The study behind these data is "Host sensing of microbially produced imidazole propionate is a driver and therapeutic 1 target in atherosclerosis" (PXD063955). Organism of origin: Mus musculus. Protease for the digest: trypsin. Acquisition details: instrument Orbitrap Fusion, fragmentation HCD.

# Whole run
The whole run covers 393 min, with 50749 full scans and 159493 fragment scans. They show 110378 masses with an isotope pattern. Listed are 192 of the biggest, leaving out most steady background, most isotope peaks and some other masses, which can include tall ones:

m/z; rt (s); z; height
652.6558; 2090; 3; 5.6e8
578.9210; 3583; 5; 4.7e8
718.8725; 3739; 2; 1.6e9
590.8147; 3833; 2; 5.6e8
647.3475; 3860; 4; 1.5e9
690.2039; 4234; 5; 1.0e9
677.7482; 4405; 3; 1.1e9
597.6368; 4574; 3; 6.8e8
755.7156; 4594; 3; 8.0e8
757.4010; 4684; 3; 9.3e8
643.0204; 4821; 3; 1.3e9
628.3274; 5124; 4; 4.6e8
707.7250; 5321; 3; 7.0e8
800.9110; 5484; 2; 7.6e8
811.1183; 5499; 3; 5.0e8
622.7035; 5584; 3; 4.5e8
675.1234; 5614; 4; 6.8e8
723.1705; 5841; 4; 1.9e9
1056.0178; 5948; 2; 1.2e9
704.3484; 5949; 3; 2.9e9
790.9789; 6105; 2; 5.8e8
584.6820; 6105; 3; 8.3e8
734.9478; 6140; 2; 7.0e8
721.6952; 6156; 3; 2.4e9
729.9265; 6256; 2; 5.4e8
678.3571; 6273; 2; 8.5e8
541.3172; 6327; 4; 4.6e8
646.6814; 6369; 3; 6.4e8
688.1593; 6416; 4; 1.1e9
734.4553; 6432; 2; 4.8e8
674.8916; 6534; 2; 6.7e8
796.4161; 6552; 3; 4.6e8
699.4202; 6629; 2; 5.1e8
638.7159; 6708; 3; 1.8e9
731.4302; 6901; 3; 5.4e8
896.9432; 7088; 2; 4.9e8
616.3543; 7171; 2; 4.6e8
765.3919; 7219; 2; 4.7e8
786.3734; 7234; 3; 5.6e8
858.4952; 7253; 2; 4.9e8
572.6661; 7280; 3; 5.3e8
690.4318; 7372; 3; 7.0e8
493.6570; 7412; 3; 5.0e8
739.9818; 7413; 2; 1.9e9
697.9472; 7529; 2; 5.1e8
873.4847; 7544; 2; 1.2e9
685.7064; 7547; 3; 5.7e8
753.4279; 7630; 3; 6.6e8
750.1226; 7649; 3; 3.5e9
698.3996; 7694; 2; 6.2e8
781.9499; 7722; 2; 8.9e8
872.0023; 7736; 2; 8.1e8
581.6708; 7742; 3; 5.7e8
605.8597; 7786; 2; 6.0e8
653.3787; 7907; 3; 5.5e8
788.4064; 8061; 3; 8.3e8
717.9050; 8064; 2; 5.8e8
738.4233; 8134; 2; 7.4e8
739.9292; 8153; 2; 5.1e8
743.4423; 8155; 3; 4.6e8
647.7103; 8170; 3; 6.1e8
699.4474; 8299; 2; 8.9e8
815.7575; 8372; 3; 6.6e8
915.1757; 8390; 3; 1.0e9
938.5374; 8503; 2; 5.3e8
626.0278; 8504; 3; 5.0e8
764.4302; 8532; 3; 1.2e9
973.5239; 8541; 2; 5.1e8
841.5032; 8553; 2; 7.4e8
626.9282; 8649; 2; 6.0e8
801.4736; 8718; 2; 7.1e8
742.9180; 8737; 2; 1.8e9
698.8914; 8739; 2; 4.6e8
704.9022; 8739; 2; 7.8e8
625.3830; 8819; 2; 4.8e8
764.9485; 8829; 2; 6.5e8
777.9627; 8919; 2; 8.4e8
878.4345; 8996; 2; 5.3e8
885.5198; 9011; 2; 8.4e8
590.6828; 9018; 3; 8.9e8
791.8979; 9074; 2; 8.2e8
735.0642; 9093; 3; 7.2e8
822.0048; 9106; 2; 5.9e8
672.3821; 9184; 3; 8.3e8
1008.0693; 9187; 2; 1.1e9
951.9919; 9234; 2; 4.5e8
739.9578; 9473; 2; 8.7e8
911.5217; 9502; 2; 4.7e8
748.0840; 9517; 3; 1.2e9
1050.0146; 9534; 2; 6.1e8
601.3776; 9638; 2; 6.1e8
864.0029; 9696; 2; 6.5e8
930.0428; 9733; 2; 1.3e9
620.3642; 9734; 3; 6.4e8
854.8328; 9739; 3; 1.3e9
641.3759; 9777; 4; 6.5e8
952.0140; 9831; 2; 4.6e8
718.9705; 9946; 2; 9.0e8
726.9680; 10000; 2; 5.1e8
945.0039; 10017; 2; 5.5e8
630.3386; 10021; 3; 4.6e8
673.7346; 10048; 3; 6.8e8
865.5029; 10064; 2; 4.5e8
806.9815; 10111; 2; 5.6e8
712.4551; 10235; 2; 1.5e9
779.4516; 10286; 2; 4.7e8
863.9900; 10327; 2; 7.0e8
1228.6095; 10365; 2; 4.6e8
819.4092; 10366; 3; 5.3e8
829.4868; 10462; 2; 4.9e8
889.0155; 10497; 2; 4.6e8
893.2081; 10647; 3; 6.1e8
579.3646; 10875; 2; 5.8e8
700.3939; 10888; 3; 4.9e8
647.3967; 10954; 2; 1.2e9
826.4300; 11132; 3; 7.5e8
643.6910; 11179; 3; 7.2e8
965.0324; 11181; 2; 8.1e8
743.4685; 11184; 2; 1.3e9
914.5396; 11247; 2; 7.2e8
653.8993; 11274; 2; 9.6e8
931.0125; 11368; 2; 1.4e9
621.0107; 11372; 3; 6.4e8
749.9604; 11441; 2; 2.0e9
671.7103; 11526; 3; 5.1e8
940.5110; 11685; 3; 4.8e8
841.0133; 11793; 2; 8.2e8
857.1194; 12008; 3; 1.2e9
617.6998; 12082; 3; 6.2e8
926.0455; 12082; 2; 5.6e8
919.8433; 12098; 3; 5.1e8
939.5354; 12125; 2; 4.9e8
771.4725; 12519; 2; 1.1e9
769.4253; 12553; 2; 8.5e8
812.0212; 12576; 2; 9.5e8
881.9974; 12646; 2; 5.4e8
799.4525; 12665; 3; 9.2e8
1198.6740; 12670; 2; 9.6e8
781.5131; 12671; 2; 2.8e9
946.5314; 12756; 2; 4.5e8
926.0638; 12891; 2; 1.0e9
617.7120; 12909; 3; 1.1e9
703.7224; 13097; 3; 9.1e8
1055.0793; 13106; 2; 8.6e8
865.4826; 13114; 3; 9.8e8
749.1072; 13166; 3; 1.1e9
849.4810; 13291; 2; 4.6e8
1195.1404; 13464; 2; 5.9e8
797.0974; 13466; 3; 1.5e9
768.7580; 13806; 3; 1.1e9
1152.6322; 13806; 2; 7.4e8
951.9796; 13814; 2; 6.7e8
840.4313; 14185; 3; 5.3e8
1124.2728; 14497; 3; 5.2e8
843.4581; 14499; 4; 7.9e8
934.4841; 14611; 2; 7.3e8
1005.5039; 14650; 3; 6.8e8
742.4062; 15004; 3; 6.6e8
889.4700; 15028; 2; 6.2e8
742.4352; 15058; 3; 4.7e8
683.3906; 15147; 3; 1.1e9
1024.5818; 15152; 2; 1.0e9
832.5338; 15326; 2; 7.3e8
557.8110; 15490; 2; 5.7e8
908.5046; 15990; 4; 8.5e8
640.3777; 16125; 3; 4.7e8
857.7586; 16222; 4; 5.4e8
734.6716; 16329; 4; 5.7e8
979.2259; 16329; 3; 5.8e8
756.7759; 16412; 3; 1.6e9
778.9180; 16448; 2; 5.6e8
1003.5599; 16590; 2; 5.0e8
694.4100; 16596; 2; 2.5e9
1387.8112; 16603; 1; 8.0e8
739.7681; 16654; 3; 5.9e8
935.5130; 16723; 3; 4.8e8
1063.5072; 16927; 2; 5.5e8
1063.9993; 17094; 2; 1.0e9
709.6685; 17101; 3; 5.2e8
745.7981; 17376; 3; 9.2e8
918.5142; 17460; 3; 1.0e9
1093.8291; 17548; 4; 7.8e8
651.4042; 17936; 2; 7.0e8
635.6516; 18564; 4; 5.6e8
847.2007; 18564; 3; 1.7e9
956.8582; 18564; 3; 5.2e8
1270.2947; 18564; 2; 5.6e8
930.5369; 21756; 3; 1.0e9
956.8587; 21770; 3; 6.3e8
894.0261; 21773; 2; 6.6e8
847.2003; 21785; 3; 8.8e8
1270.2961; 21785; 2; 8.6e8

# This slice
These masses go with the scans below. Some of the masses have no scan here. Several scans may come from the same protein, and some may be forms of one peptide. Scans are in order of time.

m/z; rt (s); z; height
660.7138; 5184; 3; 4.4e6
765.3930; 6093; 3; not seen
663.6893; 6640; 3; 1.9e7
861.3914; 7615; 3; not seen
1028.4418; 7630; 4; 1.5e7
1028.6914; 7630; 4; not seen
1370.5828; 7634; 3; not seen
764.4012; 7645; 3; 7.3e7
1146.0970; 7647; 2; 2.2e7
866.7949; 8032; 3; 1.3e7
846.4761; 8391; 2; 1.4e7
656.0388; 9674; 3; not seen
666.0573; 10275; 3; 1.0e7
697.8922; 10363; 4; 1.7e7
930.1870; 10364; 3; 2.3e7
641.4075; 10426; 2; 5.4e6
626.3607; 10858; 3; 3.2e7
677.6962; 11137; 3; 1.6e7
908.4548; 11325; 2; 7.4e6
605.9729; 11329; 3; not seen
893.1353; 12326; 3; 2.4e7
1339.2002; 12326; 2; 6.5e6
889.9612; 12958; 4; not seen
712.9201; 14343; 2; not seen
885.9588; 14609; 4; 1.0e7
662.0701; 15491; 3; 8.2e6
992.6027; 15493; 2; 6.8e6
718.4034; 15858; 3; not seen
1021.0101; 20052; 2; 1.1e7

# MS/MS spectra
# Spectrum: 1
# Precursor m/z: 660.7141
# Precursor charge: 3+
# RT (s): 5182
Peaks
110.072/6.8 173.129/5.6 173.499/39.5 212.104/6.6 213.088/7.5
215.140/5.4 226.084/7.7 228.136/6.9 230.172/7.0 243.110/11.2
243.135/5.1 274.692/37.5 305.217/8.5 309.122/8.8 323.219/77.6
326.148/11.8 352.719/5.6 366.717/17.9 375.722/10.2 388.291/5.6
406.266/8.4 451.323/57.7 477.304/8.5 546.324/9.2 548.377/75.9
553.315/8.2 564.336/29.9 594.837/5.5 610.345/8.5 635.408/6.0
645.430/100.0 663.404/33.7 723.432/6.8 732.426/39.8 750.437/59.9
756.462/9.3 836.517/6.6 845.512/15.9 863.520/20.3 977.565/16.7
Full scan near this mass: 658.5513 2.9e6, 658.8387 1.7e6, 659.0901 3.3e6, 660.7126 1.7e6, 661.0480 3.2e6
Assignments: 451.323 (y1 +K(+304.21)), 548.377 (y2 +P), 274.692 (y2^2+), 645.430 (y3 +P), 323.219 (y3^2+), 406.266 (b1 +(+304.21)-T), 477.304 (b2 +A), 564.336 (b3 +S), 663.404 (b4 +V), 750.437 (b5 +S), 863.520 (b6 +I), 977.565 (b7 +N), 756.462 (y4-H2O), 546.324 (b3-H2O), 732.426 (b5-H2O), 845.512 (b6-H2O), 635.408 (a4), 228.136 (internal IN), 243.110 (internal NQ), 305.217 (cleaved tag)
Peptide candidates:
- (+304.21)-TASVSINQTEPPK(+304.21)	very high

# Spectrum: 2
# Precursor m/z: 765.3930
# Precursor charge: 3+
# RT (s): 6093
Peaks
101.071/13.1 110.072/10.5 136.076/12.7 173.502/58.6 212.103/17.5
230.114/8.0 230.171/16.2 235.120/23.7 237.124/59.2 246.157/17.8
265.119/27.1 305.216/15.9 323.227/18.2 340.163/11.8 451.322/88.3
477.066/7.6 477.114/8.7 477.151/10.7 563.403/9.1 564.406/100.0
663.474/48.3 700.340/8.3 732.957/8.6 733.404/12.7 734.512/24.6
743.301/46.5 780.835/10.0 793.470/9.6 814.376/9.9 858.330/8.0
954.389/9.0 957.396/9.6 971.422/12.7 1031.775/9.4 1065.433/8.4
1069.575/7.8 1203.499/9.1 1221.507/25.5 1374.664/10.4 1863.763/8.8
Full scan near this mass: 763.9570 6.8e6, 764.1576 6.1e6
Assignments: 451.322 (y1 +K(+304.21)), 564.406 (y2 +L), 663.474 (y3 +V), 734.512 (y4 +A), 265.119 (b2 +TY), 814.376 (b7), 1221.507 (b10 +YED), 780.835 (b13^2+ +PNQ), 1203.499 (b10-H2O), 237.124 (a2), 212.103 (internal PN), 235.120 (internal PH), 340.163 (internal PNQ), 743.301 (internal PHTYED), 101.071 (imm Q), 110.072 (imm H), 136.076 (imm Y), 305.216 (cleaved tag)
Peptide candidates:
- TYVDPHTYEDPNQAVLK(+304.21)	high

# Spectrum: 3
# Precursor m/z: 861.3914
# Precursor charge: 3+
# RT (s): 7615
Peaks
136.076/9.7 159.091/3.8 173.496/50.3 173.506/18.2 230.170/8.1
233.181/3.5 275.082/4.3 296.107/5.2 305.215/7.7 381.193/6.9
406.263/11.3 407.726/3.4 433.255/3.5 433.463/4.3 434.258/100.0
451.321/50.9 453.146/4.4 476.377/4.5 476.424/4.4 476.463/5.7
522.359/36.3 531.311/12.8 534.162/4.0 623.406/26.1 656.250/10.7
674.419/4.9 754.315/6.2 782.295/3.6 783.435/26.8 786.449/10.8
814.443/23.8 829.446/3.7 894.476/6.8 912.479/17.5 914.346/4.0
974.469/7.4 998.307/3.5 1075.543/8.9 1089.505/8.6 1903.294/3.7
Assignments: 451.321 (y1 +K(+304.21)), 522.359 (y2 +A), 623.406 (y3 +T), 783.435 (y4 +C(+57.02)), 912.479 (y5 +E), 1075.543 (y6 +Y), 434.258 (b1 +(+304.21)-E), 531.311 (b2 +P), 814.443 (b4 +PW), 974.469 (b5 +C(+57.02)), 1089.505 (b6 +D), 894.476 (y5-H2O), 406.263 (a1), 786.449 (a4), 275.082 (internal NC(+57.02)), 381.193 (internal PPW), 453.146 (internal C(+57.02)YE), 656.250 (internal PPWC(+57.02)D), 136.076 (imm Y), 159.091 (imm W), 305.215 (cleaved tag)
Peptide candidates:
- (+304.21)-EPPWC(+57.02)DGSNC(+57.02)YEC(+57.02)TAK(+304.21)	very high

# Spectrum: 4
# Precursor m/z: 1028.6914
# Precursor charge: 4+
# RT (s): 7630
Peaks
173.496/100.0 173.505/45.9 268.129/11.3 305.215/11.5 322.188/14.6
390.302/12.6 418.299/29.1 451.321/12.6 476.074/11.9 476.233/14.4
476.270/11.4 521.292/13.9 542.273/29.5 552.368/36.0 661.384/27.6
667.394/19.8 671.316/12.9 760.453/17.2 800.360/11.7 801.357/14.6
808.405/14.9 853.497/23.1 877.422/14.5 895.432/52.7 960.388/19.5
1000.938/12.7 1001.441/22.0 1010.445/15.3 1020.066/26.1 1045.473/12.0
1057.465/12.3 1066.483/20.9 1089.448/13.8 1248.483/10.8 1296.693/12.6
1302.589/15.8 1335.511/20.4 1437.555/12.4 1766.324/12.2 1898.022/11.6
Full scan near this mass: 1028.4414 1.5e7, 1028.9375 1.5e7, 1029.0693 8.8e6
Assignments: 322.188 (y2 +FR), 542.273 (y4 +GY), 671.316 (y5 +E), 800.360 (y6 +E), 960.388 (y7 +C(+57.02)), 1248.483 (y9 +C(+57.02)Q), 1335.511 (y10 +S), 521.292 (b2 +(+304.21)-SE), 808.405 (b5 +ASE), 895.432 (b6 +S), 1066.483 (b16^2+), 877.422 (b6-H2O), 1000.938 (b15-H2O^2+), 305.215 (cleaved tag), 801.357 (y6 13C), 1001.441 (b15-H2O^2+ 13C)
Peptide candidates:
- (+304.21)-SEASESPC(+57.02)LEC(+57.02)PEHTLPSTEGATSC(+57.02)QC(+57.02)EEGYFR with an M+2 precursor	high

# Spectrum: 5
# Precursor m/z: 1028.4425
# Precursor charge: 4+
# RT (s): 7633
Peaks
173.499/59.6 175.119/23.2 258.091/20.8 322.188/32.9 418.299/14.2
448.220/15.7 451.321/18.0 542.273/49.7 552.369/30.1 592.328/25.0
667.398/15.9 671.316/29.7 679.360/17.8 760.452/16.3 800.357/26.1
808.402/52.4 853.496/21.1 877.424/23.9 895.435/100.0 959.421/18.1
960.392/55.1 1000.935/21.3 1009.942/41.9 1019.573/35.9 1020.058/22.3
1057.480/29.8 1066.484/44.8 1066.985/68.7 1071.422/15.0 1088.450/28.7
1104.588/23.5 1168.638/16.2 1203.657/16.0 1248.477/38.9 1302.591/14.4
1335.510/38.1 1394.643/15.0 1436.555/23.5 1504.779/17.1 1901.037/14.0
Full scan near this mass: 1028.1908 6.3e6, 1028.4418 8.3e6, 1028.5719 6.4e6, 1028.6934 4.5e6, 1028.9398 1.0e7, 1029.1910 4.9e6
Assignments: 175.119 (y1 +R), 322.188 (y2 +F), 542.273 (y4 +GY), 671.316 (y5 +E), 800.357 (y6 +E), 960.392 (y7 +C(+57.02)), 1088.450 (y8 +Q), 1248.477 (y9 +C(+57.02)), 1335.510 (y10 +S), 1436.555 (y11 +T), 592.328 (b3 +(+304.21)-SEA), 679.360 (b4 +S), 808.402 (b5 +E), 895.435 (b6 +S), 1394.643 (b10), 959.421 (b14^2+), 1009.942 (b15^2+ +T), 1066.484 (b16^2+ +L), 1071.422 (y8-NH3), 877.424 (b6-H2O), 1000.935 (b15-H2O^2+), 1057.480 (b16-H2O^2+), 258.091 (internal PC(+57.02)), 1066.985 (b16^2+ 13C)
Peptide candidates:
- (+304.21)-SEASESPC(+57.02)LEC(+57.02)PEHTLPSTEGATSC(+57.02)QC(+57.02)EEGYFR with an M+1 precursor	very high

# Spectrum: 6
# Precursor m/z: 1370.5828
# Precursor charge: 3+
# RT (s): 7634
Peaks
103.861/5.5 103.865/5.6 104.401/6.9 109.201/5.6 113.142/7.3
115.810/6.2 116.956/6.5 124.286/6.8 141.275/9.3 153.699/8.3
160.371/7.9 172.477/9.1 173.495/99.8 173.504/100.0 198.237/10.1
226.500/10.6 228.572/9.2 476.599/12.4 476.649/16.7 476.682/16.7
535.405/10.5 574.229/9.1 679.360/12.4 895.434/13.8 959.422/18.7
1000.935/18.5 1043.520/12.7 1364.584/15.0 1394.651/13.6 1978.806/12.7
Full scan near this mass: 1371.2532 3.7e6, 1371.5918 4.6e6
Assignments: 1978.806 (y17), 679.360 (b4), 895.434 (b6 +ES), 1394.651 (b10), 959.422 (b14^2+), 1000.935 (b15-H2O^2+), 1364.584 (prec-H2O^3+)
Peptide candidates:
- (+304.21)-SEASESPC(+57.02)LEC(+57.02)PEHTLPSTEGATSC(+57.02)QC(+57.02)EEGYFR	low

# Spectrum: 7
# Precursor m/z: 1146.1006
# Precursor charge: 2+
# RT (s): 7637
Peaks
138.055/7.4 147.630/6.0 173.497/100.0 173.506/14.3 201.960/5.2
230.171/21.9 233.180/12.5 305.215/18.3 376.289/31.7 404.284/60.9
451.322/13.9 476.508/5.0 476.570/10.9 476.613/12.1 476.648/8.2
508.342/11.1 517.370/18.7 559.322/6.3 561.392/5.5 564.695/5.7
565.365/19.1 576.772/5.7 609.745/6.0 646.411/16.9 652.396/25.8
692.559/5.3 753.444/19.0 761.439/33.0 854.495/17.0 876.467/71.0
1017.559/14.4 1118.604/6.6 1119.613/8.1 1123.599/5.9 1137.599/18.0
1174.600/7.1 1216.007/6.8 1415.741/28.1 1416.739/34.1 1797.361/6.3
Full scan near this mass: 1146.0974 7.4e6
Assignments: 451.322 (y1 +K(+304.21)), 508.342 (y2 +G), 565.365 (y3 +G), 652.396 (y4 +S), 753.444 (y5 +T), 854.495 (y6 +T), 1017.559 (y7 +Y), 1118.604 (y8 +T), 1415.741 (y11 +PEA), 404.284 (b1 +(+304.21)-V), 517.370 (b2 +L), 646.411 (b3 +E), 761.439 (b4 +D), 876.467 (b5 +D), 376.289 (a1), 1137.599 (prec-NH3^2+), 305.215 (cleaved tag), 1119.613 (y8 13C), 1416.739 (y11 13C)
Peptide candidates:
- (+304.21)-VLEDDPEATYTTSGGK(+304.21)	very high

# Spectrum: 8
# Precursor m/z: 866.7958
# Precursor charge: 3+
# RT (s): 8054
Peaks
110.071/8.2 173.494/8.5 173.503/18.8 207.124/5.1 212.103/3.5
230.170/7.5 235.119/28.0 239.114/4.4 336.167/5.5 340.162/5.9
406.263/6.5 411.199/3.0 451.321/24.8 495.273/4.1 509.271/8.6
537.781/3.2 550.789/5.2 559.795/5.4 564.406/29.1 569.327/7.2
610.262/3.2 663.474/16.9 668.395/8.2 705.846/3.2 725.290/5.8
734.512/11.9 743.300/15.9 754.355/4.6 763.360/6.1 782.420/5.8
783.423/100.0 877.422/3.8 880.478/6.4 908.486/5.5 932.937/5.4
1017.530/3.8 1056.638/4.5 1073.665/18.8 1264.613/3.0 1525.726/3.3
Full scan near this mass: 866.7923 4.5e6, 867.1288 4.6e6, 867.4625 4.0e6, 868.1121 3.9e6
Against scan 2, this peptide measures about 304.21 Da heavier. Recurring here: scan 2's y1, y2, y3 and y4. Moved by the same mass, divided by the ion's charge: that scan's b2 to 569.327, b10 to 1525.726, b13^2+ to 932.937.
Assignments: 451.321 (y1 +K(+304.21)), 564.406 (y2 +L), 663.474 (y3 +V), 734.512 (y4 +A), 1073.665 (y7 +PNQ), 908.486 (y13^2+), 406.263 (b1 +(+304.21)-T), 569.327 (b2 +Y), 668.395 (b3 +V), 783.423 (b4 +D), 880.478 (b5 +P), 1017.530 (b6 +H), 509.271 (b6^2+), 559.795 (b7^2+ +T), 705.846 (b9^2+ +YE), 1525.726 (b10 +D), 763.360 (b10^2+), 932.937 (b13^2+ +PNQ), 1056.638 (y7-NH3), 782.420 (y11-H2O^2+), 550.789 (b7-H2O^2+), 754.355 (b10-H2O^2+), 207.124 (internal PH-CO), 212.103 (internal PN), 235.119 (internal PH), 239.114 (internal HT), 336.167 (internal PHT), 340.162 (internal PNQ), 411.199 (internal PNQA), 743.300 (internal PHTYED), 110.071 (imm H)
Peptide candidates:
- (+304.21)-TYVDPHTYEDPNQAVLK(+304.21)	very high

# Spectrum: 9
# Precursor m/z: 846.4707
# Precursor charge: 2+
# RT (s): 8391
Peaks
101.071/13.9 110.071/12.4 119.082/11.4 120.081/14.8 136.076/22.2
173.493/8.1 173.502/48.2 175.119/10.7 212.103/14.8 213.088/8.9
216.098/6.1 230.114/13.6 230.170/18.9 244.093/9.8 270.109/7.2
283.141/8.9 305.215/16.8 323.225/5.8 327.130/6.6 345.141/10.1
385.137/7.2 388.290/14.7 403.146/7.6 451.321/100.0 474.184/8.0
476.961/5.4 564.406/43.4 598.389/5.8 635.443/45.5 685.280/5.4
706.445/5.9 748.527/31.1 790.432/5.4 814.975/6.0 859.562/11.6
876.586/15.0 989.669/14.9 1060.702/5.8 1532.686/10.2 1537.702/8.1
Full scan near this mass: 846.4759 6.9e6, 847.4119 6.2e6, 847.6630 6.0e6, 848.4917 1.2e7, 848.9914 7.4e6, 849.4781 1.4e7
Assignments: 451.321 (y1 +K(+304.21)), 564.406 (y2 +I), 635.443 (y3 +A), 748.527 (y4 +L), 876.586 (y5 +Q), 989.669 (y6 +L), 1060.702 (y7 +A), 230.114 (b2 +TQ), 345.141 (b3 +D), 859.562 (y5-NH3), 212.103 (b2-H2O), 213.088 (b2-NH3), 327.130 (b3-H2O), 385.137 (b4-NH3), 685.280 (b7-H2O), 216.098 (internal QD-CO), 244.093 (internal QD), 403.146 (internal DGET), 101.071 (imm Q), 305.215 (cleaved tag)
Peptide candidates:
- TQDGETALQLAIK(+304.21)	high

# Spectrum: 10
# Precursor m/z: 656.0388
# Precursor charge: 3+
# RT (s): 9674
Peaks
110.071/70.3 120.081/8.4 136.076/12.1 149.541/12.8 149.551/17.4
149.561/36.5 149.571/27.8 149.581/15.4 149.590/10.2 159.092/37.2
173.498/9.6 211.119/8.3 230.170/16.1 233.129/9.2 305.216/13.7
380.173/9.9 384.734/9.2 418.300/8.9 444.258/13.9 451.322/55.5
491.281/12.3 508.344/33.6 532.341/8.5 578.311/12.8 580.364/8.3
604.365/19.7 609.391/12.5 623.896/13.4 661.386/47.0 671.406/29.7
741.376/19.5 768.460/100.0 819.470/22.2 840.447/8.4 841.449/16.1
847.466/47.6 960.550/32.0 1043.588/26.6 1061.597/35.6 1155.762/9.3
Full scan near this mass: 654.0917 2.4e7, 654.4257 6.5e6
Assignments: 451.322 (y1 +K(+304.21)), 508.344 (y2 +G), 671.406 (y3 +Y), 768.460 (y4 +P), 384.734 (y4^2+), 491.281 (b2 +(+304.21)-GE), 604.365 (b3 +L), 661.386 (b4 +G), 847.466 (b5 +W), 960.550 (b6 +L), 1061.597 (b7 +T), 1043.588 (b7-H2O), 819.470 (a5), 110.071 (imm H), 136.076 (imm Y), 159.092 (imm W), 305.216 (cleaved tag)
Peptide candidates:
- (+304.21)-GELGWLTHPYGK(+304.21)	very high

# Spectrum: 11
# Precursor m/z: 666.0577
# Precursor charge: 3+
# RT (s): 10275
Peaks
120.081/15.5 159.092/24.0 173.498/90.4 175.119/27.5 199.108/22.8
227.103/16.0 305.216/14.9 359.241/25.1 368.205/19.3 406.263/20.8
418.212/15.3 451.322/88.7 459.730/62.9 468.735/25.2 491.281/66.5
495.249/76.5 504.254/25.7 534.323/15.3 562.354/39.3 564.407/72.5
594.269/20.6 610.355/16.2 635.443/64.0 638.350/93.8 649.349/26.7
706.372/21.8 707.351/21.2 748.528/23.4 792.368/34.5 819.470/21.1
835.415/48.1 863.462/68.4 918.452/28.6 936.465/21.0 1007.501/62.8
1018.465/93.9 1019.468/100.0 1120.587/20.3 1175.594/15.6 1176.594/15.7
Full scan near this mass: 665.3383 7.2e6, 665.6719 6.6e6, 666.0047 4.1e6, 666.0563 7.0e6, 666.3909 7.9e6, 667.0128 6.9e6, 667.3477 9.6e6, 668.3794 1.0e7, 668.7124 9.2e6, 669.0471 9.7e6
Compared with scan 9, this peptide measures about 304.22 Da heavier. Shared peaks include that scan's y1, y2, y3 and y4. Shifted by that mass: that scan's b3 to 649.349.
Assignments: 451.322 (y1 +K(+304.21)), 564.407 (y2 +I), 635.443 (y3 +A), 748.528 (y4 +L), 406.263 (b1 +(+304.21)-T), 534.323 (b2 +Q), 649.349 (b3 +D), 706.372 (b4 +G), 835.415 (b5 +E), 936.465 (b6 +T), 1007.501 (b7 +A), 1120.587 (b8 +L), 918.452 (b6-H2O), 305.216 (cleaved tag)
Peptide candidates:
- (+304.21)-TQDGETALQLAIK(+304.21)	very high
Probably mixed in: (+304.21)-ADFPAGIPEC(+57.02)GTDALR (3+, m/z 665.34): 175.119 (y1), 359.241 (y3), 491.281 (b2), 638.350 (b3), 792.368 (y7), 863.462 (b6), 1018.465 (y9)

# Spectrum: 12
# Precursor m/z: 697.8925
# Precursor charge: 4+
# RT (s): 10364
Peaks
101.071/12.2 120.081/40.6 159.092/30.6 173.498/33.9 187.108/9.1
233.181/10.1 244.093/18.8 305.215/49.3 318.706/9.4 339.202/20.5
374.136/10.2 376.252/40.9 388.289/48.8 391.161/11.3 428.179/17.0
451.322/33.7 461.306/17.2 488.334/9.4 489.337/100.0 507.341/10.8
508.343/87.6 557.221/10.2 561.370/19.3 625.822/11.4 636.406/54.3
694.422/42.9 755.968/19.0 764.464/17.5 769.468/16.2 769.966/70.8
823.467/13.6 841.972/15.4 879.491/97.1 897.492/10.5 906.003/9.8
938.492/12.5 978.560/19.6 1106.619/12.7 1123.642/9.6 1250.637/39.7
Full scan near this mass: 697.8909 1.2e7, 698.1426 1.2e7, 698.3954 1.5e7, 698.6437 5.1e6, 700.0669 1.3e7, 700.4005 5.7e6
Assignments: 451.322 (y1 +K(+304.21)), 508.343 (y2 +G), 694.422 (y3 +W), 823.467 (y4 +E), 938.492 (y5 +D), 1250.637 (y8 +PSQ), 625.822 (y8^2+), 841.972 (y9^2+ +K(+304.21)), 906.003 (y10^2+ +Q), 376.252 (b1 +(+304.21)-A), 489.337 (b2 +L), 636.406 (b3 +F), 764.464 (b4 +Q), 879.491 (b5 +D), 978.560 (b6 +V), 1106.619 (b7 +Q), 769.966 (b8^2+ +K(+304.21)), 339.202 (y3-NH3^2+), 897.492 (y10-NH3^2+), 244.093 (internal QD), 391.161 (internal FQD), 428.179 (internal PSQD), 557.221 (internal PSQDE), 561.370 (internal QK(+304.21)), 101.071 (imm Q), 120.081 (imm F), 159.092 (imm W), 305.215 (cleaved tag)
Peptide candidates:
- (+304.21)-ALFQDVQK(+304.21)PSQDEWGK(+304.21)	very high

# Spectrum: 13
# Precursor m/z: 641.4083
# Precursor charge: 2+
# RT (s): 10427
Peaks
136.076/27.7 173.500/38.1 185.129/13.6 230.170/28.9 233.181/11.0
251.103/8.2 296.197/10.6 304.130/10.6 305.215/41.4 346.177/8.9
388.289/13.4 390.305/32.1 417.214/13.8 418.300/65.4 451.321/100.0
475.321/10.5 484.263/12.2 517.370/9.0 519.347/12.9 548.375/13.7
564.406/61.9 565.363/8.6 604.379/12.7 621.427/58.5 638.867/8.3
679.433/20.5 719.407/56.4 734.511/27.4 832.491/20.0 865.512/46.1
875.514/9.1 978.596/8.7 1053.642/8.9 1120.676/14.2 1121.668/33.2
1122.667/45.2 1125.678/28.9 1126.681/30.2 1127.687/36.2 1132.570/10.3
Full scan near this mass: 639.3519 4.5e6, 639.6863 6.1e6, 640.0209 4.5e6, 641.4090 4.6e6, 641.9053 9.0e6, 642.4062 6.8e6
Assignments: 451.321 (y1 +K(+304.21)), 564.406 (y2 +L), 621.427 (y3 +G), 734.511 (y4 +L), 185.129 (b2 +IA), 417.214 (b4-H2O), 136.076 (imm Y), 305.215 (cleaved tag)
Peptide candidates:
- IAYSLLGLK(+304.21)	very high

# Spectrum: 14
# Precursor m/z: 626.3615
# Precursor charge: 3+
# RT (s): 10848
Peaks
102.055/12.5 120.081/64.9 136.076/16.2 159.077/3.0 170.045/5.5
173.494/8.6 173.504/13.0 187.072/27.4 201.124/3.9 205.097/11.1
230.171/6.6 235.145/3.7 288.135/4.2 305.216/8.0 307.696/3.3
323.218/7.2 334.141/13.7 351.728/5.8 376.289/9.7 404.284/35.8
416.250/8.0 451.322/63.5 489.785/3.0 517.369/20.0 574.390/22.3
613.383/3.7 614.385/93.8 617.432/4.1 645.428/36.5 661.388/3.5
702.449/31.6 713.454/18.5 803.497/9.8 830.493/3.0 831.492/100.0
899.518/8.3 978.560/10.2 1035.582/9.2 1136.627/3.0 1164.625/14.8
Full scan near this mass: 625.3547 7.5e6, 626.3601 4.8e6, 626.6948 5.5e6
Assignments: 451.322 (y1 +K(+304.21)), 614.385 (y2 +Y), 307.696 (y2^2+), 713.454 (y3 +V), 899.518 (y5 +GE), 404.284 (b1 +(+304.21)-V), 517.369 (b2 +I), 574.390 (b3 +G), 645.428 (b4 +A), 702.449 (b5 +G), 831.492 (b6 +E), 978.560 (b7 +F), 1035.582 (b8 +G), 1164.625 (b9 +E), 376.289 (a1), 617.432 (a4), 803.497 (a6), 1136.627 (a9), 159.077 (internal GE-CO), 187.072 (internal GE), 205.097 (internal FG), 334.141 (internal GEF), 102.055 (imm E), 120.081 (imm F), 136.076 (imm Y), 305.216 (cleaved tag)
Peptide candidates:
- (+304.21)-VIGAGEFGEVYK(+304.21)	very high

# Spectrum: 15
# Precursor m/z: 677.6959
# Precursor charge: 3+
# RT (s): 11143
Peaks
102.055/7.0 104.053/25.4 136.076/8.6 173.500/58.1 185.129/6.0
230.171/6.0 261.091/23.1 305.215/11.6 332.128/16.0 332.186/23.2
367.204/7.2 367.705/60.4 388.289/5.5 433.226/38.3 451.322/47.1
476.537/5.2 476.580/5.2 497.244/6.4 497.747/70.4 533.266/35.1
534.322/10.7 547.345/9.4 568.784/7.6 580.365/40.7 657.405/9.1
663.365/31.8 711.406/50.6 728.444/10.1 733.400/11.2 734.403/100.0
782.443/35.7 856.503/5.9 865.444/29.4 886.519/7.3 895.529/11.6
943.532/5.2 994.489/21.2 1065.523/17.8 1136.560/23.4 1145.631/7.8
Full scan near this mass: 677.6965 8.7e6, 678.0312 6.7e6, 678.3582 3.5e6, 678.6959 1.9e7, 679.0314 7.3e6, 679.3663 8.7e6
Assignments: 451.322 (y1 +K(+304.21)), 580.365 (y2 +E), 711.406 (y3 +M), 782.443 (y4 +A), 895.529 (y5 +L), 534.322 (b2 +(+304.21)-TQ), 663.365 (b3 +E), 734.403 (b4 +A), 865.444 (b5 +M), 994.489 (b6 +E), 1065.523 (b7 +A), 1136.560 (b8 +A), 185.129 (internal AL), 261.091 (internal ME), 332.128 (internal EAM), 102.055 (imm E), 104.053 (imm M), 305.215 (cleaved tag)
Peptide candidates:
- (+304.21)-TQEAMEAALAMEK(+304.21)	very high

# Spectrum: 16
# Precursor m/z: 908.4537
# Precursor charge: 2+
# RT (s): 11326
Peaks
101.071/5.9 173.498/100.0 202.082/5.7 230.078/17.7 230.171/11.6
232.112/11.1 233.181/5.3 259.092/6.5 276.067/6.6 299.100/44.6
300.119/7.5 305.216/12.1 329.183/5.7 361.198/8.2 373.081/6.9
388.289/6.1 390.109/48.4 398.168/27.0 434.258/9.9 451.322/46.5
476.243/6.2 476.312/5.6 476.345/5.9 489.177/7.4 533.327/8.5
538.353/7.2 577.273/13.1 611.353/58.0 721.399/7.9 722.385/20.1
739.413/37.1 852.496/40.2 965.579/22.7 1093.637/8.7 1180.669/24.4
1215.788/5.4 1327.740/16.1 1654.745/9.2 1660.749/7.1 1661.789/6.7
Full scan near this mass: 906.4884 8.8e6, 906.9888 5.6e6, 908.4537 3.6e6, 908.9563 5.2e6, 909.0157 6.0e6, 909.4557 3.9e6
Assignments: 451.322 (y1 +K(+304.21)), 611.353 (y2 +C(+57.02)), 739.413 (y3 +Q), 852.496 (y4 +L), 965.579 (y5 +L), 1093.637 (y6 +Q), 1180.669 (y7 +S), 1327.740 (y8 +F), 230.078 (b2 +ND), 390.109 (b3 +C(+57.02)), 489.177 (b4 +V), 721.399 (y3-H2O), 722.385 (y3-NH3), 373.081 (b3-NH3), 202.082 (a2), 276.067 (internal DC(+57.02)), 329.183 (internal SQL), 101.071 (imm Q), 305.216 (cleaved tag)
Peptide candidates:
- NDC(+57.02)VFSQLLQC(+57.02)K(+304.21)	very high

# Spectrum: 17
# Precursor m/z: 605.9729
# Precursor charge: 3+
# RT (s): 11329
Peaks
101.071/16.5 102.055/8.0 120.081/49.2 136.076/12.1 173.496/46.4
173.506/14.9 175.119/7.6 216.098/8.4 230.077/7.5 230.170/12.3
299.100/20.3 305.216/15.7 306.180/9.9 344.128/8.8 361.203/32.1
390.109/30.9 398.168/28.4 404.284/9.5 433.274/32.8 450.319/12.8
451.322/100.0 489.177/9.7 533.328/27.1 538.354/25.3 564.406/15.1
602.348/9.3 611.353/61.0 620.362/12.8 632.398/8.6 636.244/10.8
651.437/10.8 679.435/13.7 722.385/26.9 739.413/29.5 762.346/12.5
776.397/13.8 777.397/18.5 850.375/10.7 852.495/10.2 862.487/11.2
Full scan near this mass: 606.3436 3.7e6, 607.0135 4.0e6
Same neutral mass as scan 16, at another charge and at about the same time. Recurring here: that scan's b2, b3, b4, y1, y2, y3 and y4.
Assignments: 451.322 (y1 +K(+304.21)), 611.353 (y2 +C(+57.02)), 306.180 (y2^2+), 739.413 (y3 +Q), 852.495 (y4 +L), 230.077 (b2 +ND), 390.109 (b3 +C(+57.02)), 489.177 (b4 +V), 636.244 (b5 +F), 722.385 (y3-NH3), 216.098 (internal SQ), 101.071 (imm Q), 120.081 (imm F), 305.216 (cleaved tag)
Peptide candidates:
- NDC(+57.02)VFSQLLQC(+57.02)K(+304.21)	very high

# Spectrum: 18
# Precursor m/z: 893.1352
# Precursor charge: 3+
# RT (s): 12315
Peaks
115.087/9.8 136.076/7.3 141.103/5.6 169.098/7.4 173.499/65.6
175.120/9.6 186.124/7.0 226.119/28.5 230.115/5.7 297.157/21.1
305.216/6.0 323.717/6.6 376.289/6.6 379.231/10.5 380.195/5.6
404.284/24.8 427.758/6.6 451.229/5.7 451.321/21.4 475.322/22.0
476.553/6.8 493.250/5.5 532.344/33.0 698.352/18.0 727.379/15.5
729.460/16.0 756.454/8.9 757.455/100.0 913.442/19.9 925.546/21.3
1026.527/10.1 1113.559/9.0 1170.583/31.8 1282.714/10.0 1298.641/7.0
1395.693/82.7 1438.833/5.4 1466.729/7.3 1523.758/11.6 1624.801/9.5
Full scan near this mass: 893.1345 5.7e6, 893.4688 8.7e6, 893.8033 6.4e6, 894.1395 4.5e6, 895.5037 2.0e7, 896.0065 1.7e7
Assignments: 175.120 (y1 +R), 451.229 (y3 +FE), 226.119 (y3^2+), 727.379 (y5 +YL), 913.442 (y7 +GE), 1026.527 (y8 +L), 1113.559 (y9 +S), 1170.583 (y10 +G), 1298.641 (y11 +Q), 1395.693 (y12 +P), 698.352 (y12^2+), 1466.729 (y13 +A), 1523.758 (y14 +G), 1624.801 (y15 +T), 404.284 (b1 +(+304.21)-V), 475.322 (b2 +A), 532.344 (b3 +G), 757.455 (b5 +PQ), 925.546 (b7 +PA), 1282.714 (b11), 376.289 (a1), 729.460 (a5), 141.103 (internal PA-CO), 169.098 (internal PA), 230.115 (internal QT), 297.157 (internal QPA), 380.195 (internal GPQP), 136.076 (imm Y), 305.216 (cleaved tag)
Peptide candidates:
- (+304.21)-VAGPQPAQTGAPQGSLGEYLFER	very high

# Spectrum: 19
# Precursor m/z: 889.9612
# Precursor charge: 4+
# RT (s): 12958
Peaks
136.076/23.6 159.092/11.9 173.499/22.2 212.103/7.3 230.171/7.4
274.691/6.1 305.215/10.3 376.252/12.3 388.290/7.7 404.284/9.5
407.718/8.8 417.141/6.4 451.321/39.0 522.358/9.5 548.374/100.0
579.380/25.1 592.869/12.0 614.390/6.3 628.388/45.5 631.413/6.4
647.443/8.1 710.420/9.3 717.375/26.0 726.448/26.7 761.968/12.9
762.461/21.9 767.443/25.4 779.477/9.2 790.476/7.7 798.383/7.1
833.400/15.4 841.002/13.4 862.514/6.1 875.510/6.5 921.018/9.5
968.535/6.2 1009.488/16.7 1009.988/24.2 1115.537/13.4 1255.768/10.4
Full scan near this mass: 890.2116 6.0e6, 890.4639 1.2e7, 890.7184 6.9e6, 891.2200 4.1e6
Assignments: 451.321 (y1 +K(+304.21)), 522.358 (y2 +A), 579.380 (y3 +G), 710.420 (y4 +M), 767.443 (y5 +G), 376.252 (b1 +(+304.21)-A), 717.375 (b4 +PED), 833.400 (b12^2+), 1009.488 (b16^2+), 136.076 (imm Y), 305.215 (cleaved tag), 1009.988 (b16^2+ 13C)
Peptide candidates:
- (+304.21)-APEDPLSM(+15.99)SC(+57.02)TRPPSAPNYLTAIGMGAK(+304.21)	high

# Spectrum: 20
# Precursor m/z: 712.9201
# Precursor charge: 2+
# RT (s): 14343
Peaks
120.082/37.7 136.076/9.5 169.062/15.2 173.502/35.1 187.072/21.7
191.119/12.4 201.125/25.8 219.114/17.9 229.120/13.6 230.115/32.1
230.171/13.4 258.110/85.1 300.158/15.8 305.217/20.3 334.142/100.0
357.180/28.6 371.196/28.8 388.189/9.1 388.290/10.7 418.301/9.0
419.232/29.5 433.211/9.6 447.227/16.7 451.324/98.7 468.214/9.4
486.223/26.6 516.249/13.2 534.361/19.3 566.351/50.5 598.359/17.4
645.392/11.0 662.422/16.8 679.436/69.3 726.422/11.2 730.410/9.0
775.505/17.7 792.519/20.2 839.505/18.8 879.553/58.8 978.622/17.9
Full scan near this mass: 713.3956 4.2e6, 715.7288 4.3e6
Assignments: 451.324 (y1 +K(+304.21)), 566.351 (y2 +D), 679.436 (y3 +L), 792.519 (y4 +I), 879.553 (y5 +S), 978.622 (y6 +V), 219.114 (b2 +FA), 334.142 (b3 +D), 447.227 (b4 +I), 191.119 (a2), 419.232 (a4), 187.072 (internal AD), 201.125 (internal SI), 229.120 (internal DI), 300.158 (internal ADI), 120.082 (imm F), 305.217 (cleaved tag)
Peptide candidates:
- FADIVSILDK(+304.21)	very high

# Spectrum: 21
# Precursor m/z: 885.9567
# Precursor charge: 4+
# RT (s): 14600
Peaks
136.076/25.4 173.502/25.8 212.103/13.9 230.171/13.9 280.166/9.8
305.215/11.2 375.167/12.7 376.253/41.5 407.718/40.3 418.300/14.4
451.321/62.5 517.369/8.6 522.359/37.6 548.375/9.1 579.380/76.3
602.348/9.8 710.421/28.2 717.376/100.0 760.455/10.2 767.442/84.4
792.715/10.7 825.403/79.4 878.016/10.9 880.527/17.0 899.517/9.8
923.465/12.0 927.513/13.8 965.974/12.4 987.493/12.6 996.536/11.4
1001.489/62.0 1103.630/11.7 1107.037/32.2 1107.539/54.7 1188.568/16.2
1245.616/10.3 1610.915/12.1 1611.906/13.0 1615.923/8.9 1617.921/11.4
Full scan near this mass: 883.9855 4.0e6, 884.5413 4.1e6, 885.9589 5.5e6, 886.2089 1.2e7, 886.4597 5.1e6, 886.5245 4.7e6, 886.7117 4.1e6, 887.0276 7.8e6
Relative to scan 19, this peptide measures about 16.02 Da lighter. The peaks in common include scan 19's b1, b4, y1, y2, y3, y4 and y5. Shifted by that mass, divided by the ion's charge: that scan's b12^2+ to 825.403, b16^2+ to 1001.489.
Assignments: 451.321 (y1 +K(+304.21)), 522.359 (y2 +A), 579.380 (y3 +G), 710.421 (y4 +M), 767.442 (y5 +G), 880.527 (y6 +I), 376.253 (b1 +(+304.21)-A), 602.348 (b3 +PE), 717.376 (b4 +D), 927.513 (b6 +PL), 825.403 (b12^2+), 965.974 (b15^2+ +PPS), 1001.489 (b16^2+ +A), 1107.037 (b18^2+ +PN), 1188.568 (b19^2+ +Y), 996.536 (b7-H2O), 899.517 (a6), 212.103 (internal PN), 375.167 (internal PNY), 136.076 (imm Y), 305.215 (cleaved tag), 1107.539 (b18^2+ 13C)
Peptide candidates:
- (+304.21)-APEDPLSMSC(+57.02)TRPPSAPNYLTAIGMGAK(+304.21)	very high

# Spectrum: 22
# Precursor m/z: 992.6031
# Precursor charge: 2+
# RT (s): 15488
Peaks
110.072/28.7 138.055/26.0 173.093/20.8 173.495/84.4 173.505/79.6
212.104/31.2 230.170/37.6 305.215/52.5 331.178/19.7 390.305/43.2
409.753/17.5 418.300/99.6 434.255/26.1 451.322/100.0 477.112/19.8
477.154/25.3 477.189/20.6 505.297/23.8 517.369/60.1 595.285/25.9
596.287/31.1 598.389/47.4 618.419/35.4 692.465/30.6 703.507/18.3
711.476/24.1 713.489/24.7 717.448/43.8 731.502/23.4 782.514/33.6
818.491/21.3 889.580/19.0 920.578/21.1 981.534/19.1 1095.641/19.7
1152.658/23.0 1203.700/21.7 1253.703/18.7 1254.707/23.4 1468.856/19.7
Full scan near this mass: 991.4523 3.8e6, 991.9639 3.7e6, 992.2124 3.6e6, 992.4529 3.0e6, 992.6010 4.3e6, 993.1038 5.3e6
Assignments: 451.322 (y1 +K(+304.21)), 598.389 (y2 +F), 711.476 (y3 +I), 782.514 (y4 +A), 1095.641 (y7 +PTD), 1152.658 (y8 +G), 1253.703 (y9 +T), 418.300 (b1 +(+304.21)-I), 517.369 (b2 +V), 618.419 (b3 +T), 731.502 (b4 +I), 889.580 (b6 +TG), 713.489 (b4-H2O), 390.305 (a1), 703.507 (a4), 305.215 (cleaved tag), 1254.707 (y9 13C)
Peptide candidates:
- (+304.21)-IVTITGPTDAIFK(+304.21)	very high

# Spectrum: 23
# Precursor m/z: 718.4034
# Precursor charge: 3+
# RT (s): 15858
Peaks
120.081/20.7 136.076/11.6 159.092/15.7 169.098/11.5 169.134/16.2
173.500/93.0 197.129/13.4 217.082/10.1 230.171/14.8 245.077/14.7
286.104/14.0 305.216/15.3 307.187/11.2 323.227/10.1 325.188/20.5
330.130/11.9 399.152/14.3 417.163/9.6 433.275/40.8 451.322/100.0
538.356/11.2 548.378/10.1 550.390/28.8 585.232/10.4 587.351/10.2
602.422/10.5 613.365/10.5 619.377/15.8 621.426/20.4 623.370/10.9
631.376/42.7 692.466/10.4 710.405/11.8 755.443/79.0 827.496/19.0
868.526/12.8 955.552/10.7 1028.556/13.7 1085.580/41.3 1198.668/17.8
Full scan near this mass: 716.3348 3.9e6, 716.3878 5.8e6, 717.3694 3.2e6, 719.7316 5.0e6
Assignments: 587.351 (y5), 755.443 (y7 +PA), 868.526 (y8 +I), 1028.556 (y9 +C(+57.02)), 1085.580 (y10 +G), 1198.668 (y11 +L), 433.275 (b1 +(+304.21)-Q), 631.376 (b3 +PT), 827.496 (b5 +PV), 955.552 (b6 +Q), 613.365 (b3-H2O), 325.188 (internal PVQ), 305.216 (cleaved tag)
Peptide candidates:
- (+304.21)-QPTPVQLGC(+57.02)IPAILEGR	high

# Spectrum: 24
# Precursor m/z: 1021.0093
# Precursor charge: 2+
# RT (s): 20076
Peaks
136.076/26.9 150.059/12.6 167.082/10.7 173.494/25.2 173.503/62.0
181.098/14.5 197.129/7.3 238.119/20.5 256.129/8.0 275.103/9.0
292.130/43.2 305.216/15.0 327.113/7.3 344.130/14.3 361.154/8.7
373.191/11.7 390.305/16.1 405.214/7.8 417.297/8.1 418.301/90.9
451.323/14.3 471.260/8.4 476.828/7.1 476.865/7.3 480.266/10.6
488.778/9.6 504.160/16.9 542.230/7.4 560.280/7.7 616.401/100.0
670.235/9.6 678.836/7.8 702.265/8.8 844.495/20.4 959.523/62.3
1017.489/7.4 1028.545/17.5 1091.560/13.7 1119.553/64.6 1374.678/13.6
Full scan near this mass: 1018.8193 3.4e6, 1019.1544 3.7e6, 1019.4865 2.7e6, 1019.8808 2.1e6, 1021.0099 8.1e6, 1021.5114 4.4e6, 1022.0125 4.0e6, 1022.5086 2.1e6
Assignments: 150.059 (y1 +M), 418.301 (b1 +(+304.21)-L), 616.401 (b3 +PT), 844.495 (b5 +PM), 959.523 (b6 +D), 1119.553 (b7 +C(+57.02)), 1374.678 (b10 +PSA), 373.191 (y3-H2O), 390.305 (a1), 1091.560 (a7), 238.119 (internal PSA-H2O), 256.129 (internal PSA), 292.130 (internal YQ), 344.130 (internal PMD), 405.214 (internal IYQ), 504.160 (internal PMDC(+57.02)), 542.230 (internal PTPMD), 702.265 (internal PTPMDC(+57.02)), 136.076 (imm Y), 305.216 (cleaved tag)
Peptide candidates:
- (+304.21)-LPTPMDC(+57.02)PSAIYQLM	very high

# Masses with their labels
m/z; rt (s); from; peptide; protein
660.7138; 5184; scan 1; (+304.21)-TASVSINQTEPPK(+304.21); Epha2
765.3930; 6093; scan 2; TYVDPHTYEDPNQAVLK(+304.21); Epha2
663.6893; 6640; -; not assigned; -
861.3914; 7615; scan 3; (+304.21)-EPPWC(+57.02)DGSNC(+57.02)YEC(+57.02)TAK(+304.21); Ankfy1
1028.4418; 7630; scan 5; (+304.21)-SEASESPC(+57.02)LEC(+57.02)PEHTLPSTEGATSC(+57.02)QC(+57.02)EEGYFR with an M+1 precursor; Epha2
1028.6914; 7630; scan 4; (+304.21)-SEASESPC(+57.02)LEC(+57.02)PEHTLPSTEGATSC(+57.02)QC(+57.02)EEGYFR with an M+2 precursor; Epha2
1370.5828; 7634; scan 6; (+304.21)-SEASESPC(+57.02)LEC(+57.02)PEHTLPSTEGATSC(+57.02)QC(+57.02)EEGYFR (uncertain); Epha2, if the peptide is right
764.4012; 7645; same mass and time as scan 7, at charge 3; (+304.21)-VLEDDPEATYTTSGGK(+304.21); Epha2
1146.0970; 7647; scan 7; (+304.21)-VLEDDPEATYTTSGGK(+304.21); Epha2
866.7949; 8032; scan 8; (+304.21)-TYVDPHTYEDPNQAVLK(+304.21); Epha2
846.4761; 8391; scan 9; TQDGETALQLAIK(+304.21); Ankfy1
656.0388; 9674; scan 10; (+304.21)-GELGWLTHPYGK(+304.21); Epha2
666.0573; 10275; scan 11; (+304.21)-TQDGETALQLAIK(+304.21); Ankfy1
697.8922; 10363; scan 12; (+304.21)-ALFQDVQK(+304.21)PSQDEWGK(+304.21); Ftl1
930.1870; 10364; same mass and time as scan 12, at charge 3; (+304.21)-ALFQDVQK(+304.21)PSQDEWGK(+304.21); Ftl1
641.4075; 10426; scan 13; IAYSLLGLK(+304.21); Epha2
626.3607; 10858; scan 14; (+304.21)-VIGAGEFGEVYK(+304.21); Epha2 (or a close relative)
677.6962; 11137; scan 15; (+304.21)-TQEAMEAALAMEK(+304.21); Ftl1
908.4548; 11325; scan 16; NDC(+57.02)VFSQLLQC(+57.02)K(+304.21); Ankfy1
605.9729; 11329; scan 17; NDC(+57.02)VFSQLLQC(+57.02)K(+304.21); Ankfy1
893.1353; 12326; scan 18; (+304.21)-VAGPQPAQTGAPQGSLGEYLFER; Ftl1
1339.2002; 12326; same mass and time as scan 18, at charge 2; (+304.21)-VAGPQPAQTGAPQGSLGEYLFER; Ftl1
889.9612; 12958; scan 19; (+304.21)-APEDPLSM(+15.99)SC(+57.02)TRPPSAPNYLTAIGMGAK(+304.21); Epha2
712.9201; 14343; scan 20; FADIVSILDK(+304.21); Epha2
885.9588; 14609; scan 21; (+304.21)-APEDPLSMSC(+57.02)TRPPSAPNYLTAIGMGAK(+304.21); Epha2
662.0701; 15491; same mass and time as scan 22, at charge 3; (+304.21)-IVTITGPTDAIFK(+304.21); Pcbp3
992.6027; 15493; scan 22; (+304.21)-IVTITGPTDAIFK(+304.21); Pcbp3
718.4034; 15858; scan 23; (+304.21)-QPTPVQLGC(+57.02)IPAILEGR; Ddx49
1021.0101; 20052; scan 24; (+304.21)-LPTPMDC(+57.02)PSAIYQLM; Epha2

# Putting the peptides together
- Scans 1, 2, 4, 5, 7, 8, 10, 13, 14, 19, 20, 21 and 24: 10 peptides of Ephrin type-A receptor 2 (Epha2, Q03145). These scans cover residues 38-49, 284-344, 430-442, 588-604, 619-630, 764-779, 837-851, 865-874 and 959-967 of its 977 residues. 1 of the peptides could also come from a close relative. Scan 6 may belong here too.
- Scans 3, 9, 11, 16 and 17: 3 peptides of Rabankyrin-5 (Ankfy1, Q810B6). These scans cover residues 379-390, 652-664 and 1101-1116 of its 1169 residues.
- Scans 12, 15 and 18: 3 peptides of Ferritin light chain 1 (Ftl1, P29391). These scans cover residues 77-105 and 155-177 of its 183 residues.